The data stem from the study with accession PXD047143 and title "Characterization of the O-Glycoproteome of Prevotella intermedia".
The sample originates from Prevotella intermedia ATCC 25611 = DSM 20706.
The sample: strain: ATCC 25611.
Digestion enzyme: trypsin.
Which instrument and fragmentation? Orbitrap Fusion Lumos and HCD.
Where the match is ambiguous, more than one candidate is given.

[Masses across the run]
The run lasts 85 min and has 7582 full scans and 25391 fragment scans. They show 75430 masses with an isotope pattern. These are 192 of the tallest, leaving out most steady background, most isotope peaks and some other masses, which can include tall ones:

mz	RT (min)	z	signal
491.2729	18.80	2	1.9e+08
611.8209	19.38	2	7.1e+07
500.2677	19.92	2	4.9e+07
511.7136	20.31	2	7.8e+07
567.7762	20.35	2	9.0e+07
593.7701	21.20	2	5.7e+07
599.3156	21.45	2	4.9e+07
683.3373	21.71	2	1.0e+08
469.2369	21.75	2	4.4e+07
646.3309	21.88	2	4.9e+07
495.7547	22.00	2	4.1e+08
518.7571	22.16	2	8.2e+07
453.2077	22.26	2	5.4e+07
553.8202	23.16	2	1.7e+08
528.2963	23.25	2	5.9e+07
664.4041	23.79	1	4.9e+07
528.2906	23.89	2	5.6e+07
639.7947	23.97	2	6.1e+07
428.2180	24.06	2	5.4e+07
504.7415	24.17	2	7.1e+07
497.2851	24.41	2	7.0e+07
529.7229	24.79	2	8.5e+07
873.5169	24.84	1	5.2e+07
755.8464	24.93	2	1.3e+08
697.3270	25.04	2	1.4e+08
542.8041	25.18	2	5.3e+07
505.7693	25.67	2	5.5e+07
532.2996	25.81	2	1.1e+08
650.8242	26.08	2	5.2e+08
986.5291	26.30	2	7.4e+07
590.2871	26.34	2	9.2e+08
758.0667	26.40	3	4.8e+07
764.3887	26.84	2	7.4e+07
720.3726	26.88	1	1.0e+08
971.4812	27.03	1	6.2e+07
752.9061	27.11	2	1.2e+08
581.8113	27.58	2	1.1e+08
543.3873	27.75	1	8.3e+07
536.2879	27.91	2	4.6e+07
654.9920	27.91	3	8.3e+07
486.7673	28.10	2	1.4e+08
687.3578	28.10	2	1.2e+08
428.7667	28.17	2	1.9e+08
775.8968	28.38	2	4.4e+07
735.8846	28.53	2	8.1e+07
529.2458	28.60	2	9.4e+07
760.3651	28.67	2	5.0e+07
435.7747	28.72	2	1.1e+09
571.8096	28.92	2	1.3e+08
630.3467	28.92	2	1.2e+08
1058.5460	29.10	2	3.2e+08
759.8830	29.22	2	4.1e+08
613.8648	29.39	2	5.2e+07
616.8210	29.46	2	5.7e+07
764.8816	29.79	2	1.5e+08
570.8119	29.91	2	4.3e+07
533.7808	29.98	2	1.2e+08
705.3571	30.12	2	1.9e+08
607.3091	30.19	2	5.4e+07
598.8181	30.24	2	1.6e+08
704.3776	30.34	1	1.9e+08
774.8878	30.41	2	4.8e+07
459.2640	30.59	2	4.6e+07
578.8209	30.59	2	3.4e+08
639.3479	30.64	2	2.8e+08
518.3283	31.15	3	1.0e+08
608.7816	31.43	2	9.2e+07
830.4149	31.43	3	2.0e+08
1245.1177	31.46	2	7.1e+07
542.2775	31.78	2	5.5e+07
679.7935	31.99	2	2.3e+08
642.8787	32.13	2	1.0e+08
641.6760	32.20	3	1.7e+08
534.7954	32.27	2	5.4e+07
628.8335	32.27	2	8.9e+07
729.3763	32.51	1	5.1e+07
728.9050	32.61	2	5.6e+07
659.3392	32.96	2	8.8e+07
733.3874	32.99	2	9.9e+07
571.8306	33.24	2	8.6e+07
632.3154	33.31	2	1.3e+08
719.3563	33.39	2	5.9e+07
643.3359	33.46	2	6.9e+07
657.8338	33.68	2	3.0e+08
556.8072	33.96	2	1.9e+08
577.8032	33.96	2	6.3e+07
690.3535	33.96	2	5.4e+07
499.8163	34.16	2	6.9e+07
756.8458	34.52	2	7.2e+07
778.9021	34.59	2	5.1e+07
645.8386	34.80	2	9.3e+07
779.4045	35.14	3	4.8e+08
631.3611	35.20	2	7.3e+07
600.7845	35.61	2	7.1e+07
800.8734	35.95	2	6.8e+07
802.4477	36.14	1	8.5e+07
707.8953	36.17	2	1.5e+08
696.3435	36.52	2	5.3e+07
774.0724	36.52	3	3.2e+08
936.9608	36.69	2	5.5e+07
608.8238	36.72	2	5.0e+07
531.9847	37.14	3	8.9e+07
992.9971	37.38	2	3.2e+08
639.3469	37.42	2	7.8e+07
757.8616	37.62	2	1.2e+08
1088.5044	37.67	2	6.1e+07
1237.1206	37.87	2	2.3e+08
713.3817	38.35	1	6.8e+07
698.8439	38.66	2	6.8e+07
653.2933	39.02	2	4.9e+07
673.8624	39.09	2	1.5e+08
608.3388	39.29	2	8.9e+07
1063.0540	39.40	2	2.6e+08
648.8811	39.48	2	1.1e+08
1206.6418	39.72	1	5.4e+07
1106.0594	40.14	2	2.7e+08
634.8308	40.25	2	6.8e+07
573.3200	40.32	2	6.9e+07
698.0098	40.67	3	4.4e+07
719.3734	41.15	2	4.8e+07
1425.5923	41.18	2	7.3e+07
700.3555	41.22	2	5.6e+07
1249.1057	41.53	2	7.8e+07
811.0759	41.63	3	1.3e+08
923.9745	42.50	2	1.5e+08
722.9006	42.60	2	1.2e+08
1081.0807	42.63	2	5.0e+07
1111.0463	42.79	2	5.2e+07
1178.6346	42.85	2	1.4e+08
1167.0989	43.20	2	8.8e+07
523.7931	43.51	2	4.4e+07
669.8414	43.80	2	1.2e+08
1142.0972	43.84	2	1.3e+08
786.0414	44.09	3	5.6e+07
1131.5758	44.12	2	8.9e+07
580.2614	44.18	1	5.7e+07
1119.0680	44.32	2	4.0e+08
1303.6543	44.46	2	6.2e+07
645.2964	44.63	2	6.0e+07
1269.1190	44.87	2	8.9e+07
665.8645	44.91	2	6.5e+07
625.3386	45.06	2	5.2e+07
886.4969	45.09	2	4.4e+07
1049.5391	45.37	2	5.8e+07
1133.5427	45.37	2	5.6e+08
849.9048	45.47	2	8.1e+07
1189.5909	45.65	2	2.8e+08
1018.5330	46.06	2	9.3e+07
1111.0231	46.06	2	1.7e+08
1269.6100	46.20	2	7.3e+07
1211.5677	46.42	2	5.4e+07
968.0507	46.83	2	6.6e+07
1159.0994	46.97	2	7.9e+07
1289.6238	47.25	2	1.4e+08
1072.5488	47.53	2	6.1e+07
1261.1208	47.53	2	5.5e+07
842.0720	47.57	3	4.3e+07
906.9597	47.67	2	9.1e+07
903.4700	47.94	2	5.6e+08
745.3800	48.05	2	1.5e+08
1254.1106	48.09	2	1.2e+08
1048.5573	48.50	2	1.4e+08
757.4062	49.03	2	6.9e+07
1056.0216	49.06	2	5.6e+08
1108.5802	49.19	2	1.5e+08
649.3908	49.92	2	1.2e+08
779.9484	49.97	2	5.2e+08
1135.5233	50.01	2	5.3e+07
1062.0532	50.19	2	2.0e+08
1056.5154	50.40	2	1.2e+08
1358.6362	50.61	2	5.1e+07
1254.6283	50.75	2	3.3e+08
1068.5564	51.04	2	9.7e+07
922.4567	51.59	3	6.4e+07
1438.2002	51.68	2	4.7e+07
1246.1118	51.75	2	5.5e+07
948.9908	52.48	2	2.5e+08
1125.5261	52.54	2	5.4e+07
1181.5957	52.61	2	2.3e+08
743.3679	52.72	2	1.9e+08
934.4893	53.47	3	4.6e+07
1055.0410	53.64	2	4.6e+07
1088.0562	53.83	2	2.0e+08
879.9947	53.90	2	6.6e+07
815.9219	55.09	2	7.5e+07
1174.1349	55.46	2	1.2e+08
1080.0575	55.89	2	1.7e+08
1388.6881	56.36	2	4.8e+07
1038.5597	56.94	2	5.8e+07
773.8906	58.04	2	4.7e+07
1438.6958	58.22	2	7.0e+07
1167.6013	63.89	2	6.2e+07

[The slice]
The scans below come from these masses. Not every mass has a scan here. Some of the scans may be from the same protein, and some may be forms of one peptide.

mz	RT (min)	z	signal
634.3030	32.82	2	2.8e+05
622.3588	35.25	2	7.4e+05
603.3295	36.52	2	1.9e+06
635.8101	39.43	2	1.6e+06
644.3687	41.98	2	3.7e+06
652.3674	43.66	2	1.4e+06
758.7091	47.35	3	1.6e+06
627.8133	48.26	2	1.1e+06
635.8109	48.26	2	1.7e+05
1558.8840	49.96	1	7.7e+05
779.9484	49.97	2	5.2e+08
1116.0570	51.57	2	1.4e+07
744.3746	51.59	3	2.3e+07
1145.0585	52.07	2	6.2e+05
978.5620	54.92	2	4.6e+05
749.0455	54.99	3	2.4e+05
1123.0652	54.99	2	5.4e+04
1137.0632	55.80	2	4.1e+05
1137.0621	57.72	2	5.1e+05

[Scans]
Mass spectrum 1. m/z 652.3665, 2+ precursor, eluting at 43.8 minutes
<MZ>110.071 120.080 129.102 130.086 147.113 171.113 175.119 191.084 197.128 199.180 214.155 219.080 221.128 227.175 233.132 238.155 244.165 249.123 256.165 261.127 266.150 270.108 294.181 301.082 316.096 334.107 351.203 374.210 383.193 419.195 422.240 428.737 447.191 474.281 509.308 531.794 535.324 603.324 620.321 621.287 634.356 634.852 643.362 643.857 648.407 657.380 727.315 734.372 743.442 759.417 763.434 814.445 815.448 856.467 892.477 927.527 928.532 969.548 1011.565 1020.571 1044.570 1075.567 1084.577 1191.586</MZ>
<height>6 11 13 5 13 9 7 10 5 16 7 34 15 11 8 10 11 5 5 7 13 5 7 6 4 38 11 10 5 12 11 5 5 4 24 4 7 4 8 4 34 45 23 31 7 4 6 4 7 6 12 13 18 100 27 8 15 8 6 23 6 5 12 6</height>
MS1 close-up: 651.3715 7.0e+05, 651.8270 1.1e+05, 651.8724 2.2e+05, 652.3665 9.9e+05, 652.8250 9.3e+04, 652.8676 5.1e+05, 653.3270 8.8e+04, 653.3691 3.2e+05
Ranking:
1. [Acetyl]-QLKEDILAGFK, 80%
Source protein: DNA-binding response regulator (CLI71_02130, A0A0H5B153), if the peptide is right
Explained peaks: parent-NH3++ at 643.857; y8 at 892.477; parent-H2O++ at 643.362; y9 at 1020.571; y1 at 147.113; y1-H2O at 129.102; b2-H2O at 266.150; y7 at 763.434; y3 at 351.203; y4 at 422.240; F immonium at 120.080; y2 at 294.181; y5 at 535.324; y6 at 648.407; a2 at 256.165; y1-NH3 at 130.086

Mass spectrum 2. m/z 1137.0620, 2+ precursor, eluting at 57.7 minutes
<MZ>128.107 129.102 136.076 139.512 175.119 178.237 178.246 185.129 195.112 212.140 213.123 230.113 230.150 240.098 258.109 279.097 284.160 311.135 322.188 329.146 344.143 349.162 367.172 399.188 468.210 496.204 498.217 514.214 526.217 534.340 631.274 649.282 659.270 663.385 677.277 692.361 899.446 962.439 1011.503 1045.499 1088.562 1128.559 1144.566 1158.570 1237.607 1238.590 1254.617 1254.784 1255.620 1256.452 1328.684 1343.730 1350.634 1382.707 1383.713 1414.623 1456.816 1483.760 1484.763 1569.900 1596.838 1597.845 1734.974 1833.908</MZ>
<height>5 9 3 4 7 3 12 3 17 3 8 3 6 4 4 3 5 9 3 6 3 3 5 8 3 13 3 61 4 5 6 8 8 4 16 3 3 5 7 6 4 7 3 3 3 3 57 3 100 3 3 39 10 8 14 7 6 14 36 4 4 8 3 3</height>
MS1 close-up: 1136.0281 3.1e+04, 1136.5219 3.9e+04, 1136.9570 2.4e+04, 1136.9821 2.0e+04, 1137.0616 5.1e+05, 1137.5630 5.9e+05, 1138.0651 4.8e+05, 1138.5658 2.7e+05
Ranking:
1. [Acetyl]-IGADDYITKPFSMEELVFR, 85%
Source protein: DNA-binding response regulator (CLI71_02130, A0A0H5B153)
Explained peaks: b5 at 514.214; y10 at 1254.617; b2-H2O at 195.112; b6 at 677.277; y12 at 1483.760; y11 M+1 at 1383.713; b5-H2O at 496.204; y11 at 1382.707; b2 at 213.123; b6-H2O at 659.270; a6 at 649.282; b4 at 399.188; y1 at 175.119; int. TK at 230.150; a1 at 128.107; y4 at 534.340; b3 at 284.160; y5 at 663.385; y13 at 1596.838; y2 at 322.188; Y immonium at 136.076; a2 at 185.129; int. DY at 279.097; int. TK-H2O at 212.140

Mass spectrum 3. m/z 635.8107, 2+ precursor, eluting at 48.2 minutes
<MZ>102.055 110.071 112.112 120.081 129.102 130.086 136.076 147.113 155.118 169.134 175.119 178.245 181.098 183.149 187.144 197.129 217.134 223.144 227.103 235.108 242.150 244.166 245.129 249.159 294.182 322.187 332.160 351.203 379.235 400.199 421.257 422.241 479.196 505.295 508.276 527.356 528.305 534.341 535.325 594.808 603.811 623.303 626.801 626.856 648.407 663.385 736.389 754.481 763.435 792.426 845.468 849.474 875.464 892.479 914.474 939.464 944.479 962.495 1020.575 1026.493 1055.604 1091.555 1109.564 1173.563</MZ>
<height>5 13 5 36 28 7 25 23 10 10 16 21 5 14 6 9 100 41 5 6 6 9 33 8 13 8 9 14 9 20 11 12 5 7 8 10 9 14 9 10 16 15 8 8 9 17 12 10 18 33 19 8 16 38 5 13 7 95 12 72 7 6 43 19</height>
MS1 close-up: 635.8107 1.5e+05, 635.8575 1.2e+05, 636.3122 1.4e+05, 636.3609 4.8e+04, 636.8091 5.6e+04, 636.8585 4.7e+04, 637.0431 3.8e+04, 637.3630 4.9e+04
Against scan 2, the neutral mass is about 1002.50 Da lighter. The peaks in common include scan 2's y1, y2, y4 and y5.
Ranking:
1. PFSM[Oxidation]EELVFR, 99%
Source protein: DNA-binding response regulator (CLI71_02130, A0A0H5B153)
Explained peaks: a2 at 217.134; y8-CH4SO at 962.495; y8 at 1026.493; y9-CH4SO at 1109.564; F immonium at 120.081; y6 at 792.426; b2 at 245.129; y9 at 1173.563; y5 at 663.385; parent-CH4SO++ at 603.811; y7-CH4SO at 875.464; y1 at 175.119; y4 at 534.341; y7 at 939.464; y3 at 421.257; b3 at 332.160; y2 at 322.187; parent-H2O++ at 626.801; b4 at 479.196; E immonium at 102.055

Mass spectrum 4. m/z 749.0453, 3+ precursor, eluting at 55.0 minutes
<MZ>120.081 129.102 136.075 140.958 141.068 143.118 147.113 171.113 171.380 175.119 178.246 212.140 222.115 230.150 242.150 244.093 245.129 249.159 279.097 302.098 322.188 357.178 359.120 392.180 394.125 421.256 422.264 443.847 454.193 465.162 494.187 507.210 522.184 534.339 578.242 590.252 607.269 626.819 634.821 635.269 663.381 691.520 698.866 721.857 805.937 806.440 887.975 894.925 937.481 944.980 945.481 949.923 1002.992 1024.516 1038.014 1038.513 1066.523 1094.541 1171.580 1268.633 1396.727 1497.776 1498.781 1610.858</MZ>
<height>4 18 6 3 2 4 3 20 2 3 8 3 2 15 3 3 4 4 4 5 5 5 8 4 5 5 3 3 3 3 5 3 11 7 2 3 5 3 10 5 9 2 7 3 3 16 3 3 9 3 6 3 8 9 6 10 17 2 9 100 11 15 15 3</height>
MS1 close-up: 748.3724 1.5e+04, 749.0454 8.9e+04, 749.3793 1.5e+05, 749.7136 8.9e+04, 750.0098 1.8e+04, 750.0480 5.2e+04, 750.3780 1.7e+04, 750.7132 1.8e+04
Compared with scan 2, the neutral mass is about 28.00 Da lighter. Recurring here: scan 2's y1, y2, y4 and y5.
Ranking:
1. IGADDYITKPFSME[Methyl]ELVFR, 85%
Source protein: DNA-binding response regulator (CLI71_02130, A0A0H5B153)
Explained peaks: y10 at 1268.633; b2 at 171.113; y18++ at 1066.523; y6 at 806.440; int. TK at 230.150; y12 M+1 at 1498.781; y12 at 1497.776; y11 at 1396.727; y17++ M+1 at 1038.513; y10++ at 634.821; y5 at 663.381; y8 at 1024.516; y7 at 937.481; y9 at 1171.580; int. GADD at 359.120; y4 at 534.339; y11++ at 698.866; y17++ at 1038.014; Y immonium at 136.075; y15++ M+1 at 945.481; y3 at 421.256; y2 at 322.188; a6 at 607.269; b6 at 635.269; int. ADD at 302.098; int. DDY at 394.125; b4 at 357.178; int. DYI at 392.180; F immonium at 120.081; a2 at 143.118; int. PF at 245.129; int. DY at 279.097; y1 at 175.119; int. TK-H2O at 212.140; y13 at 1610.858; y13++ at 805.937; y15++ at 944.980; b3 at 242.150; int. DDYI at 507.210; int. ADDY at 465.162; int. GAD at 244.093; b5-H2O at 454.193

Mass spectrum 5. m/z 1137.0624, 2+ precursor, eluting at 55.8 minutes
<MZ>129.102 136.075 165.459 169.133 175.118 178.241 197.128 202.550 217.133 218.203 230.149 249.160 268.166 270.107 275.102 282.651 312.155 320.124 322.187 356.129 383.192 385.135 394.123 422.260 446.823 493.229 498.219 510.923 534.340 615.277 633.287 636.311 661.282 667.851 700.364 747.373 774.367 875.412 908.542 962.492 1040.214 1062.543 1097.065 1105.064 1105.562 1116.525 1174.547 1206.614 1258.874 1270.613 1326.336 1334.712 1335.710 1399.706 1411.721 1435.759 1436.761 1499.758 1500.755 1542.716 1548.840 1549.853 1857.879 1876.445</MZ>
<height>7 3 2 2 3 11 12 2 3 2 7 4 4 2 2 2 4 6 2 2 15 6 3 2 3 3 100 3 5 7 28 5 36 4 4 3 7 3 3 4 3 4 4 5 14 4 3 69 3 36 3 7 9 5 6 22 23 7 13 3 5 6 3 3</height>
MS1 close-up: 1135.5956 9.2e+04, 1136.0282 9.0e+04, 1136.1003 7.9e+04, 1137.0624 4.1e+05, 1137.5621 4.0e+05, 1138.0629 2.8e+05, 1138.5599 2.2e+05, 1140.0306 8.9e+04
Compared with scan 3, the neutral mass is about 1002.50 Da heavier. The peaks in common include scan 3's y1, y2 and y4.
Ranking:
1. [Delta:H(2)C(2)]-IGADDYITKPFSM[Oxidation]EELVFR, 90%
Source protein: DNA-binding response regulator (CLI71_02130, A0A0H5B153)
Explained peaks: b5 at 498.219; y10-CH4SO at 1206.614; y10 at 1270.613; b6 at 661.282; a6 at 633.287; y12-CH4SO M+1 at 1436.761; y12-CH4SO at 1435.759; b4 at 383.192; y12 M+1 at 1500.755; b2 at 197.128; y11-CH4SO M+1 at 1335.710; y11-CH4SO at 1334.712; y12 at 1499.758; b7 at 774.367; int. TK at 230.149; y13-CH4SO M+1 at 1549.853; y4 at 534.340; parent-CH4SO++ at 1105.064; y13-CH4SO at 1548.840; b3 at 268.166; y8-CH4SO at 962.492; y1 at 175.118; b8 at 875.412; int. DDY at 394.123; Y immonium at 136.075; int. DYIT at 493.229; y2 at 322.187; a2 at 169.133

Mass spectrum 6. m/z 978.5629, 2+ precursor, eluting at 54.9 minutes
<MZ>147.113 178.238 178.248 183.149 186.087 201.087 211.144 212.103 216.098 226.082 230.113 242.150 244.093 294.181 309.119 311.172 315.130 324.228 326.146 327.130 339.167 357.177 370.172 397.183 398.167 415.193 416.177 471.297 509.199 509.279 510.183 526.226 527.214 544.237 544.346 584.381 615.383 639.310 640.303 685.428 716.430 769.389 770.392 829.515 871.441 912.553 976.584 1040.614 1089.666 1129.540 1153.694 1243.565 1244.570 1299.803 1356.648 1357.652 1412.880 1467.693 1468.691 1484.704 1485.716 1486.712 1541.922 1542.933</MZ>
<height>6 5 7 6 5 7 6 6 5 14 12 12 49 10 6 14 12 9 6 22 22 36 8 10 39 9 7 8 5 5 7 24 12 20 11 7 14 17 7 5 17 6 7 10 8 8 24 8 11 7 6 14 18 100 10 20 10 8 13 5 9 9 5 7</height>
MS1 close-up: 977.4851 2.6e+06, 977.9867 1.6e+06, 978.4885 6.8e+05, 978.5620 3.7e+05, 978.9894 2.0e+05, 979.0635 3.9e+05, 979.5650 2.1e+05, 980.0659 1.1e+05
Ranking:
1. QTNAEIPIIFLTAK[Formyl]QLK, 90%
Source protein: DNA-binding response regulator (CLI71_02130, A0A0H5B153)
Explained peaks: y11 at 1299.803; b4-NH3 at 398.167; b5-H2O at 526.226; y8 at 976.584; b3-NH3 at 327.130; b5 at 544.237; y6 at 716.430; b6-H2O at 639.310; y5 at 615.383; int. QL at 242.150; int. NAE at 315.130; b2 at 230.113; b5-NH3 at 527.214; y4 at 544.346; y9 at 1089.666; b4-H2O at 397.183; y12 at 1412.880; y7 at 829.515; int. IPI at 324.228; b4 at 415.193; int. PIIF at 471.297; int. PIIFL at 584.381; int. TNAE at 416.177; int. AE at 201.087; y13 M+1 at 1542.933; int. IP at 211.144; b3-H2O at 326.146; b2-H2O at 212.103; y1 at 147.113; int. IP-CO at 183.149; int. TN at 216.098; int. PIIFLT at 685.428; y13 at 1541.922; int. NA at 186.087

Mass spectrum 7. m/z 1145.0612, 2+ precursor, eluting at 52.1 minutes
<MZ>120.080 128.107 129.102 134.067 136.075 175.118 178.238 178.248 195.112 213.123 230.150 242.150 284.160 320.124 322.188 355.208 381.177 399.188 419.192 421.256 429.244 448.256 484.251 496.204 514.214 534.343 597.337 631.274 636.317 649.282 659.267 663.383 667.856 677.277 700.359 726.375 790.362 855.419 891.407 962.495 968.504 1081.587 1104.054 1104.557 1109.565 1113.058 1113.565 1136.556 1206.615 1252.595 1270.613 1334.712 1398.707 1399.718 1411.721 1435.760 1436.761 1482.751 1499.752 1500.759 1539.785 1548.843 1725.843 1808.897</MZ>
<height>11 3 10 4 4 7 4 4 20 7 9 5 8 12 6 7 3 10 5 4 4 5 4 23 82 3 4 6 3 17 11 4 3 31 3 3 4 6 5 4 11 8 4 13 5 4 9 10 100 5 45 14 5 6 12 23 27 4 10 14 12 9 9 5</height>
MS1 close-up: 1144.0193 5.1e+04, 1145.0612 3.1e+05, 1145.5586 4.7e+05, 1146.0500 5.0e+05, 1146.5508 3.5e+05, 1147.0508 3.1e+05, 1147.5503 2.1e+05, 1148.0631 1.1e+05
Compared with scan 2, the neutral mass is about 16.00 Da heavier. Shared peaks include scan 2's b3, b4, b5, b6, y1, y2, y4 and y5. Shifted by that mass: scan 2's y10 to 1270.613, y11 to 1398.707, y12 to 1499.752.
Ranking:
1. [Acetyl]-IGADDYITKPFSM[Oxidation]EELVFR, 85%
Source protein: DNA-binding response regulator (CLI71_02130, A0A0H5B153)
Explained peaks: y10-CH4SO at 1206.615; b5 at 514.214; y10 at 1270.613; b6 at 677.277; y12-CH4SO M+1 at 1436.761; b5-H2O at 496.204; y12-CH4SO at 1435.760; b2-H2O at 195.112; a6 at 649.282; y12 M+1 at 1500.759; y11-CH4SO at 1334.712; F immonium at 120.080; b6-H2O at 659.267; y12 at 1499.752; b4 at 399.188; parent-CH4SO++ M+1 at 1113.565; y13-CH4SO at 1548.843; int. TK at 230.150; b3 at 284.160; b2 at 213.123; y1 at 175.118; y11 M+1 at 1399.718; y2 at 322.188; y11 at 1398.707; y9-CH4SO at 1109.565; b8 at 891.407; y10-H2O at 1252.595; b7 at 790.362; y8-CH4SO at 962.495; Y immonium at 136.075; y5 at 663.383; parent-CH4SO++ at 1113.058; y3 at 421.256; y4 at 534.343; a1 at 128.107; b4-H2O at 381.177

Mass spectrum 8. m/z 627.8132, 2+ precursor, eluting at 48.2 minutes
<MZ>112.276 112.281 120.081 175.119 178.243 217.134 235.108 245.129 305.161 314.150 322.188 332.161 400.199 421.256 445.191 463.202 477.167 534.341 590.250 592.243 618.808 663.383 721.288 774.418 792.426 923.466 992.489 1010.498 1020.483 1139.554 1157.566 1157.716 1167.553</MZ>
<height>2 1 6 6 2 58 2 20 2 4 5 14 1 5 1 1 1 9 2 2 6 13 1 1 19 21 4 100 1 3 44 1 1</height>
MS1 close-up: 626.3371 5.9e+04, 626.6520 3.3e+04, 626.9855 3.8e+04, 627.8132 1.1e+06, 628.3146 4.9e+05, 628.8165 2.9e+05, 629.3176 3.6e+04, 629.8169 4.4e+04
Against scan 3, the neutral mass is about 15.99 Da lighter. The peaks in common include that scan's b2, b3, y1, y2, y3, y4, y5 and y6. Moved by the same mass: scan 3's b4 to 463.202, y7 to 923.466, y8 to 1010.498, y9 to 1157.566.
Ranking:
1. PFSMEELVFR, 99%
Source protein: DNA-binding response regulator (CLI71_02130, A0A0H5B153)
Explained peaks: y8 at 1010.498; a2 at 217.134; y9 at 1157.566; y7 at 923.466; b2 at 245.129; y6 at 792.426; b3 at 332.161; y5 at 663.383; y4 at 534.341; y1 at 175.119; F immonium at 120.081; parent-H2O++ at 618.808; y3 at 421.256; y2 at 322.188; b3-H2O at 314.150; y8-H2O at 992.489; y9-H2O at 1139.554; int. FS at 235.108; y2-NH3 at 305.161; b5 at 592.243; y6-H2O at 774.418; b4-H2O at 445.191; int. SMEE at 477.167; b6 at 721.288; b4 at 463.202

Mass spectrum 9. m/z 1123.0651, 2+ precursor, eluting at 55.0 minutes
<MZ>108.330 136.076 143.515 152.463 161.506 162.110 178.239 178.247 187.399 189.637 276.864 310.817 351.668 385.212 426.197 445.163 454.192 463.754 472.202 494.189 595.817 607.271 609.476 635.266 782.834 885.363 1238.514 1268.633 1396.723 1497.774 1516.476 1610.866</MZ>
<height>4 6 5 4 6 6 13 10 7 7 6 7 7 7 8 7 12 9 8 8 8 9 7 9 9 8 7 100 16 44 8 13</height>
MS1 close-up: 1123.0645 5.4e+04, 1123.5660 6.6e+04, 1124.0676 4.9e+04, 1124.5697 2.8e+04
Ranking:
1. IGADDYITKPFSME[Methyl]ELVFR, 20%
2. IGADDYITKPFSMEE[Methyl]LVFR, 20%
Too few site-determining ions to place the modification firmly.
Source protein: DNA-binding response regulator (CLI71_02130, A0A0H5B153), if the peptide is right
Explained peaks (best match): y10 at 1268.633; y12 at 1497.774; y11 at 1396.723; y13 at 1610.866; b5-H2O at 454.192; b6 at 635.266; a6 at 607.271; b5 at 472.202; Y immonium at 136.076

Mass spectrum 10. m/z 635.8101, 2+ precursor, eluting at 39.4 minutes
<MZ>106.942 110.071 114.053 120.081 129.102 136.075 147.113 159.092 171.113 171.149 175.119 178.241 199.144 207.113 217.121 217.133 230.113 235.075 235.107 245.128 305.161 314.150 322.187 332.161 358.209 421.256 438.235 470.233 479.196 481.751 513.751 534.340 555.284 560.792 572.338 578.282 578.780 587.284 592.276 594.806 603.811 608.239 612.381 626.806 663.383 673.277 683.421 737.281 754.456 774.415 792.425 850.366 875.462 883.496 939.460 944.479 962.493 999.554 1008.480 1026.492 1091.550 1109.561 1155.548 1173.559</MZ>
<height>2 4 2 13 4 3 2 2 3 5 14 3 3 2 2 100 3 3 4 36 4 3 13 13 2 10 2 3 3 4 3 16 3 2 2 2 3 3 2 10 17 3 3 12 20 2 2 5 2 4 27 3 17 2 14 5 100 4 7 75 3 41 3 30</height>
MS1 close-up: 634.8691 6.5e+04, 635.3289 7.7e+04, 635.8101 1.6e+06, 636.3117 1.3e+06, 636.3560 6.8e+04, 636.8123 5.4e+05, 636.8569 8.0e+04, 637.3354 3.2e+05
Same precursor as scan 3, but 9 min earlier. Recurring here: that scan's y2, y3, y4, y5, y6, y7, y8 and y9.
Ranking:
1. PFSM[Oxidation]EELVFR, 99%
Source protein: DNA-binding response regulator (CLI71_02130, A0A0H5B153)
Explained peaks: a2 at 217.133; y8-CH4SO at 962.493; y8 at 1026.492; y9-CH4SO at 1109.561; b2 at 245.128; y9 at 1173.559; y6 at 792.425; y5 at 663.383; parent-CH4SO++ at 603.811; y7-CH4SO at 875.462; y4 at 534.340; y1 at 175.119; y7 at 939.460; y2 at 322.187; F immonium at 120.081; b3 at 332.161; parent-H2O++ at 626.806; y3 at 421.256; y8-H2O at 1008.480; b6 at 737.281; int. FS at 235.107; y6-H2O at 774.415; y8-CH4SO++ at 481.751; y2-NH3 at 305.161; b7 at 850.366; y7++ at 470.233; b5 at 608.239; y9-H2O at 1155.548; b3-H2O at 314.150; b4 at 479.196; y9++ at 587.284; y9-CH4SO++ at 555.284; int. SM[Oxidation] at 235.075; y9-H2O++ M+1 at 578.780; y8++ at 513.751; y9-H2O++ at 578.282; int. FS-CO at 207.113; y7-CH4SO++ at 438.235

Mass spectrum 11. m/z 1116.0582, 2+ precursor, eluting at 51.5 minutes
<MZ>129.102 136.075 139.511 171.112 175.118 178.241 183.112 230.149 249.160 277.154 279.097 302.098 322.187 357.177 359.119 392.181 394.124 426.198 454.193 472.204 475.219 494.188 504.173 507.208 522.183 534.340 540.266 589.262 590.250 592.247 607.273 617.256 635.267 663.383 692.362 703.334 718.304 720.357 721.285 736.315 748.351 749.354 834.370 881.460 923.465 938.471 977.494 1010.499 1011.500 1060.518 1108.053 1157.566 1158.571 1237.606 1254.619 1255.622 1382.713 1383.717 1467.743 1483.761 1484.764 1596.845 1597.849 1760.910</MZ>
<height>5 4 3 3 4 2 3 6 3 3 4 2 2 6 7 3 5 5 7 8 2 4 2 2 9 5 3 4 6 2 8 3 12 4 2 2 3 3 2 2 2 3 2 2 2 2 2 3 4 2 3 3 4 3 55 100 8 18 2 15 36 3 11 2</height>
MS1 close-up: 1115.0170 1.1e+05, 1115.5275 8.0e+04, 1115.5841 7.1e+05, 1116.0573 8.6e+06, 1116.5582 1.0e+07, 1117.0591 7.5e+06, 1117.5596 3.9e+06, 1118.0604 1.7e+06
Against scan 4, this peptide measures about 14.01 Da lighter. The peaks in common include scan 4's b2, b4, b6, y1, y2, y4 and y5. Shifted by that mass: that scan's y7 to 923.465, y8 to 1010.499, y9 to 1157.566, y10 to 1254.619, y11 to 1382.713.
Ranking:
1. IGADDYITKPFSMEELVFR, 99%
Source protein: DNA-binding response regulator (CLI71_02130, A0A0H5B153)
Explained peaks: y10 at 1254.619; y12 at 1483.761; b6 at 635.267; a6 at 607.273; y11 at 1382.713; b5 at 472.204; b5-H2O at 454.193; int. GADD at 359.119; b4 at 357.177; int. DDY at 394.124; y4 at 534.340; y1 at 175.118; y5 at 663.383; y8 M+1 at 1011.500; Y immonium at 136.075; int. DYI at 392.181; y13 at 1596.845; b6-H2O at 617.256; a7 at 720.357; y8 at 1010.499; b2 at 171.112; y9 at 1157.566; y2 at 322.187; int. ADD at 302.098; int. DDYI at 507.208; b7 at 748.351; int. PFSME at 592.247; y7 at 923.465; int. PFSMEE at 721.285; b9 at 977.494

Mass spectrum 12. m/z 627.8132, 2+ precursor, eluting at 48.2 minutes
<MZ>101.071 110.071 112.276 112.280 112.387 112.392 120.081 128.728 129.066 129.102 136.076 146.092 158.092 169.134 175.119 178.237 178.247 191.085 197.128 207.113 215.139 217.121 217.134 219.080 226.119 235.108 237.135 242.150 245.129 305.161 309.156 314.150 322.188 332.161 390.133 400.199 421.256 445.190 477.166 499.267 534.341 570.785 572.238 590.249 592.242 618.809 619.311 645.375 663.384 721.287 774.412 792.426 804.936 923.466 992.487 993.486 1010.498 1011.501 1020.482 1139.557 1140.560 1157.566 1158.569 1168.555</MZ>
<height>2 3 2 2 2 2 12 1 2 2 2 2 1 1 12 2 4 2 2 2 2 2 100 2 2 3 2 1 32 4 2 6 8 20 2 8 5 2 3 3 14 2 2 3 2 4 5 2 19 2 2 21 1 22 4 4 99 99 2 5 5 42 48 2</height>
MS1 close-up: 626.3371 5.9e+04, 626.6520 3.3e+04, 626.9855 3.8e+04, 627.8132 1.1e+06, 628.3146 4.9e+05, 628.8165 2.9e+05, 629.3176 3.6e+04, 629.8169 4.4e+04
Same precursor as scan 8 and at about the same time. Shared peaks include that scan's y2, y3, y4, y5, y6, y7, y8 and y9.
Ranking:
1. PFSMEELVFR, 99%
Source protein: DNA-binding response regulator (CLI71_02130, A0A0H5B153)
Explained peaks: a2 at 217.134; y8 M+1 at 1011.501; y8 at 1010.498; y9 M+1 at 1158.569; y9 at 1157.566; b2 at 245.129; y7 at 923.466; y6 at 792.426; b3 at 332.161; y5 at 663.384; y4 at 534.341; F immonium at 120.081; y1 at 175.119; y2 at 322.188; b3-H2O at 314.150; y9-H2O M+1 at 1140.560; y3 at 421.256; y9-H2O at 1139.557; parent-H2O++ M+1 at 619.311; y8-H2O M+1 at 993.486; y8-H2O at 992.487; y2-NH3 at 305.161; parent-H2O++ at 618.809; int. FS at 235.108; int. SMEE at 477.166; int. SM at 219.080; int. SM-CO at 191.085; y6-H2O at 774.412; int. FS-CO at 207.113; b4-H2O at 445.190; y5-H2O at 645.375; int. MEE at 390.133; b6 at 721.287; b5 at 592.242; y1-NH3 at 158.092

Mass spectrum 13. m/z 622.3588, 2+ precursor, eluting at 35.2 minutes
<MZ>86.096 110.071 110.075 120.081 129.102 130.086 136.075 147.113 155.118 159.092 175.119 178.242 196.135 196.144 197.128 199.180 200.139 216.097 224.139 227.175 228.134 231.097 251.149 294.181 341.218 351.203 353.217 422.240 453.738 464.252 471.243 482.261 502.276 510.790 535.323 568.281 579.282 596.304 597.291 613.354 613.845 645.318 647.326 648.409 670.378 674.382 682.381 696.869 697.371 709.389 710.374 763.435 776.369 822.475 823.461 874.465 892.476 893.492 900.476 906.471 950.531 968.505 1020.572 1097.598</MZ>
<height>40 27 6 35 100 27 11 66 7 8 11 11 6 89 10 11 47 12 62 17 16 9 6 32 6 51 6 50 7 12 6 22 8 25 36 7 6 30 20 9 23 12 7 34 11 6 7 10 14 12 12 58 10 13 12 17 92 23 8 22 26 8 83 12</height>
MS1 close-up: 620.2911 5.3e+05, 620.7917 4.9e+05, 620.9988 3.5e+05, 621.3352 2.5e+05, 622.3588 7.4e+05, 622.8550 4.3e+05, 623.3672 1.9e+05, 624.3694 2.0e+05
Ranking: no reliable match

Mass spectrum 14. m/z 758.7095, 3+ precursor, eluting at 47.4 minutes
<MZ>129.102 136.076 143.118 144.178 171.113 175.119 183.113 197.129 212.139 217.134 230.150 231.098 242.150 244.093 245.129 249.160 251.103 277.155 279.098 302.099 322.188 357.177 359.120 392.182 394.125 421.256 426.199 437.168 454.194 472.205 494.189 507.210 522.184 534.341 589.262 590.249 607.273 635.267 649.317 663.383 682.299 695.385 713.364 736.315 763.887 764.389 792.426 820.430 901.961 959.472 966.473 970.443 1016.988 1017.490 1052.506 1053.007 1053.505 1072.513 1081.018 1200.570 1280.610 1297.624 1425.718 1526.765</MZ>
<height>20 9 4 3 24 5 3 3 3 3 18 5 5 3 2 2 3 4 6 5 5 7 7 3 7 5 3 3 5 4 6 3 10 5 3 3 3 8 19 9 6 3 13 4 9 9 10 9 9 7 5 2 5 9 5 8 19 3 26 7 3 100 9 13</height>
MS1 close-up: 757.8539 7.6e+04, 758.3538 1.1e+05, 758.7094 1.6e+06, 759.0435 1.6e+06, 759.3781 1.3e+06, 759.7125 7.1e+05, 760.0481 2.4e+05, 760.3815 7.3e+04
Ranking: no confident match

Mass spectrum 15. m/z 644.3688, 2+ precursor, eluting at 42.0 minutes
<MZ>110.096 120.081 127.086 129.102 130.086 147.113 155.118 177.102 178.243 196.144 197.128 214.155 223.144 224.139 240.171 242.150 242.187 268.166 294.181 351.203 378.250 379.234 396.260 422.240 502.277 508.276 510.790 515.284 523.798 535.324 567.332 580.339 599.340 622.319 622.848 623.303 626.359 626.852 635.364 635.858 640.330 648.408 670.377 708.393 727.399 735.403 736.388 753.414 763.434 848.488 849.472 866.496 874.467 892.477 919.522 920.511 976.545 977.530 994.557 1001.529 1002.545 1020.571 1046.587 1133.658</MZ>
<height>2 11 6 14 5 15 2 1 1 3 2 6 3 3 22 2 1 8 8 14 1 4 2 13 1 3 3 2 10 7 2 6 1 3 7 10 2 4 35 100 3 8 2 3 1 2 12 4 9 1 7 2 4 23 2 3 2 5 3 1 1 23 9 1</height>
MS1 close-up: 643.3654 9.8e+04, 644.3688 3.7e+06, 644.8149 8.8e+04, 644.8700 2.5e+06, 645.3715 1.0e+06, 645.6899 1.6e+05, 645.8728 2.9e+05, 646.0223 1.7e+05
Ranking:
1. [Delta:H(2)C(2)]-QLKEDILAGFK, 50%
Source protein: DNA-binding response regulator (CLI71_02130, A0A0H5B153), if the peptide is right
Explained peaks: parent-NH3++ at 635.858; parent-H2O++ at 635.364; y9 at 1020.571; y8 at 892.477; a2 at 240.171; y1 at 147.113; y1-H2O at 129.102; y3 at 351.203; y4 at 422.240; b6-NH3 at 736.388; F immonium at 120.081; b5-NH3 at 623.303; y7 at 763.434; b2 at 268.166; y2 at 294.181; y6 at 648.408; y5 at 535.324; b7-NH3 at 849.472; a1 at 127.086; y1-NH3 at 130.086; b9-NH3 at 977.530; b3-NH3 at 379.234; b6 at 753.414; y8-H2O at 874.467; b4-NH3 at 508.276; y9++ at 510.790; b8-NH3 at 920.511; b5 at 640.330; b5-H2O at 622.319; b9 at 994.557; b3 at 396.260; b9-H2O at 976.545; b7 at 866.496; int. LAG at 242.150; b8-H2O at 919.522; b6-H2O at 735.403; y10++ at 567.332; b3-H2O at 378.250; b7-H2O at 848.488; int. LK at 242.187; y9-NH3++ at 502.277; y10 at 1133.658

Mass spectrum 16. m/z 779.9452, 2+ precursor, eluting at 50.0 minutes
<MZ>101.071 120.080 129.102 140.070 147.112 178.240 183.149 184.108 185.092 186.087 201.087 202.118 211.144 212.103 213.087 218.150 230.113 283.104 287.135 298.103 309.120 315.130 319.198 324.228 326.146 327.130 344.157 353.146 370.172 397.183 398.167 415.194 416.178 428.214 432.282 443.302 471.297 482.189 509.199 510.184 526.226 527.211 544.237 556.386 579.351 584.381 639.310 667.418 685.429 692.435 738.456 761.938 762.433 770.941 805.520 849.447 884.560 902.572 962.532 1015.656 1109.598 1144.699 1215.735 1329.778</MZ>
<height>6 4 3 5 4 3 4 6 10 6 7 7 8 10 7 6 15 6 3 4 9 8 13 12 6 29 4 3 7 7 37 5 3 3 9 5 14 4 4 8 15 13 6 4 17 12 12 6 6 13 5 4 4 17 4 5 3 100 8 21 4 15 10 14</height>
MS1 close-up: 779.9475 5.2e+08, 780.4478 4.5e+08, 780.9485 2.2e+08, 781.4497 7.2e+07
Against scan 6, this peptide measures about 397.24 Da lighter. The peaks in common include that scan's b2, b4, b5 and y1. Shifted by that mass: that scan's y5 to 218.150 (y2 here), y6 to 319.198 (y3 here), y7 to 432.282 (y4 here), y8 to 579.351 (y5 here), y9 to 692.435 (y6 here).
Ranking:
1. QTNAEIPIIFLTAK, 99%
Source protein: DNA-binding response regulator (CLI71_02130, A0A0H5B153)
Explained peaks: y8 at 902.572; b4-NH3 at 398.167; b3-NH3 at 327.130; y9 at 1015.656; y5 at 579.351; parent-H2O++ at 770.941; y10 at 1144.699; b2 at 230.113; b5-H2O at 526.226; y12 at 1329.778; int. PIIF at 471.297; b5-NH3 at 527.211; y6 at 692.435; y3 at 319.198; b6-H2O at 639.310; int. IPI at 324.228; int. PIIFL at 584.381; y11 at 1215.735; b2-H2O at 212.103; y4 at 432.282; int. IP at 211.144; int. NAE at 315.130; b9-H2O at 962.532; a2 at 202.118; b2-NH3 at 213.087; int. AE at 201.087; b4-H2O at 397.183; a1 at 101.071; b3-H2O at 326.146; b5 at 544.237; int. NA at 186.087; y2 at 218.150; int. PIIFLT at 685.429; b8-H2O at 849.447; b4 at 415.194; F immonium at 120.080; int. IP-CO at 183.149; y1 at 147.112; b10-H2O at 1109.598; y7 at 805.520; b3 at 344.157; y8-H2O at 884.560; int. NAEI at 428.214; int. TNAE at 416.178; y1-H2O at 129.102; int. TNA at 287.135

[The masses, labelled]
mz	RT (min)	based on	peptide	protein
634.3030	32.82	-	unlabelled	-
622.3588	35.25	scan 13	unlabelled	-
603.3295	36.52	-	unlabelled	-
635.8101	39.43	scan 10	PFSM[Oxidation]EELVFR	DNA-binding response regulator (A0A0H5B153)
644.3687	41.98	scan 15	[Delta:H(2)C(2)]-QLKEDILAGFK (uncertain)	DNA-binding response regulator (A0A0H5B153), if the peptide is right
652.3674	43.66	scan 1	[Acetyl]-QLKEDILAGFK (uncertain)	DNA-binding response regulator (A0A0H5B153), if the peptide is right
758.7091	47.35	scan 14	unlabelled	-
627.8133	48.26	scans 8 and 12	PFSMEELVFR	DNA-binding response regulator (A0A0H5B153)
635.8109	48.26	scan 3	PFSM[Oxidation]EELVFR	DNA-binding response regulator (A0A0H5B153)
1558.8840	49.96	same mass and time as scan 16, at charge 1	QTNAEIPIIFLTAK	DNA-binding response regulator (A0A0H5B153)
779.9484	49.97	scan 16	QTNAEIPIIFLTAK	DNA-binding response regulator (A0A0H5B153)
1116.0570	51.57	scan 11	IGADDYITKPFSMEELVFR	DNA-binding response regulator (A0A0H5B153)
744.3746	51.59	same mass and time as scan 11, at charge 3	IGADDYITKPFSMEELVFR	DNA-binding response regulator (A0A0H5B153)
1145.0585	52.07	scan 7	[Acetyl]-IGADDYITKPFSM[Oxidation]EELVFR	DNA-binding response regulator (A0A0H5B153)
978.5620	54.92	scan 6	QTNAEIPIIFLTAK[Formyl]QLK	DNA-binding response regulator (A0A0H5B153)
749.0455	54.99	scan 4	IGADDYITKPFSME[Methyl]ELVFR	DNA-binding response regulator (A0A0H5B153)
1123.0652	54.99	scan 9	IGADDYITKPFSME[Methyl]ELVFR (only a guess)	DNA-binding response regulator (A0A0H5B153), if the peptide is right
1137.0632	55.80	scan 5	[Delta:H(2)C(2)]-IGADDYITKPFSM[Oxidation]EELVFR	DNA-binding response regulator (A0A0H5B153)
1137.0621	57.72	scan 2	[Acetyl]-IGADDYITKPFSMEELVFR	DNA-binding response regulator (A0A0H5B153)

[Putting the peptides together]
- Scans 2, 3, 4, 5, 6, 7, 8, 10, 11, 12 and 16: 4 peptides of DNA-binding response regulator (CLI71_02130, A0A0H5B153). These scans cover residues 72-88 and 97-115 of its 235 residues. Scans 1, 9 and 15 may belong here too.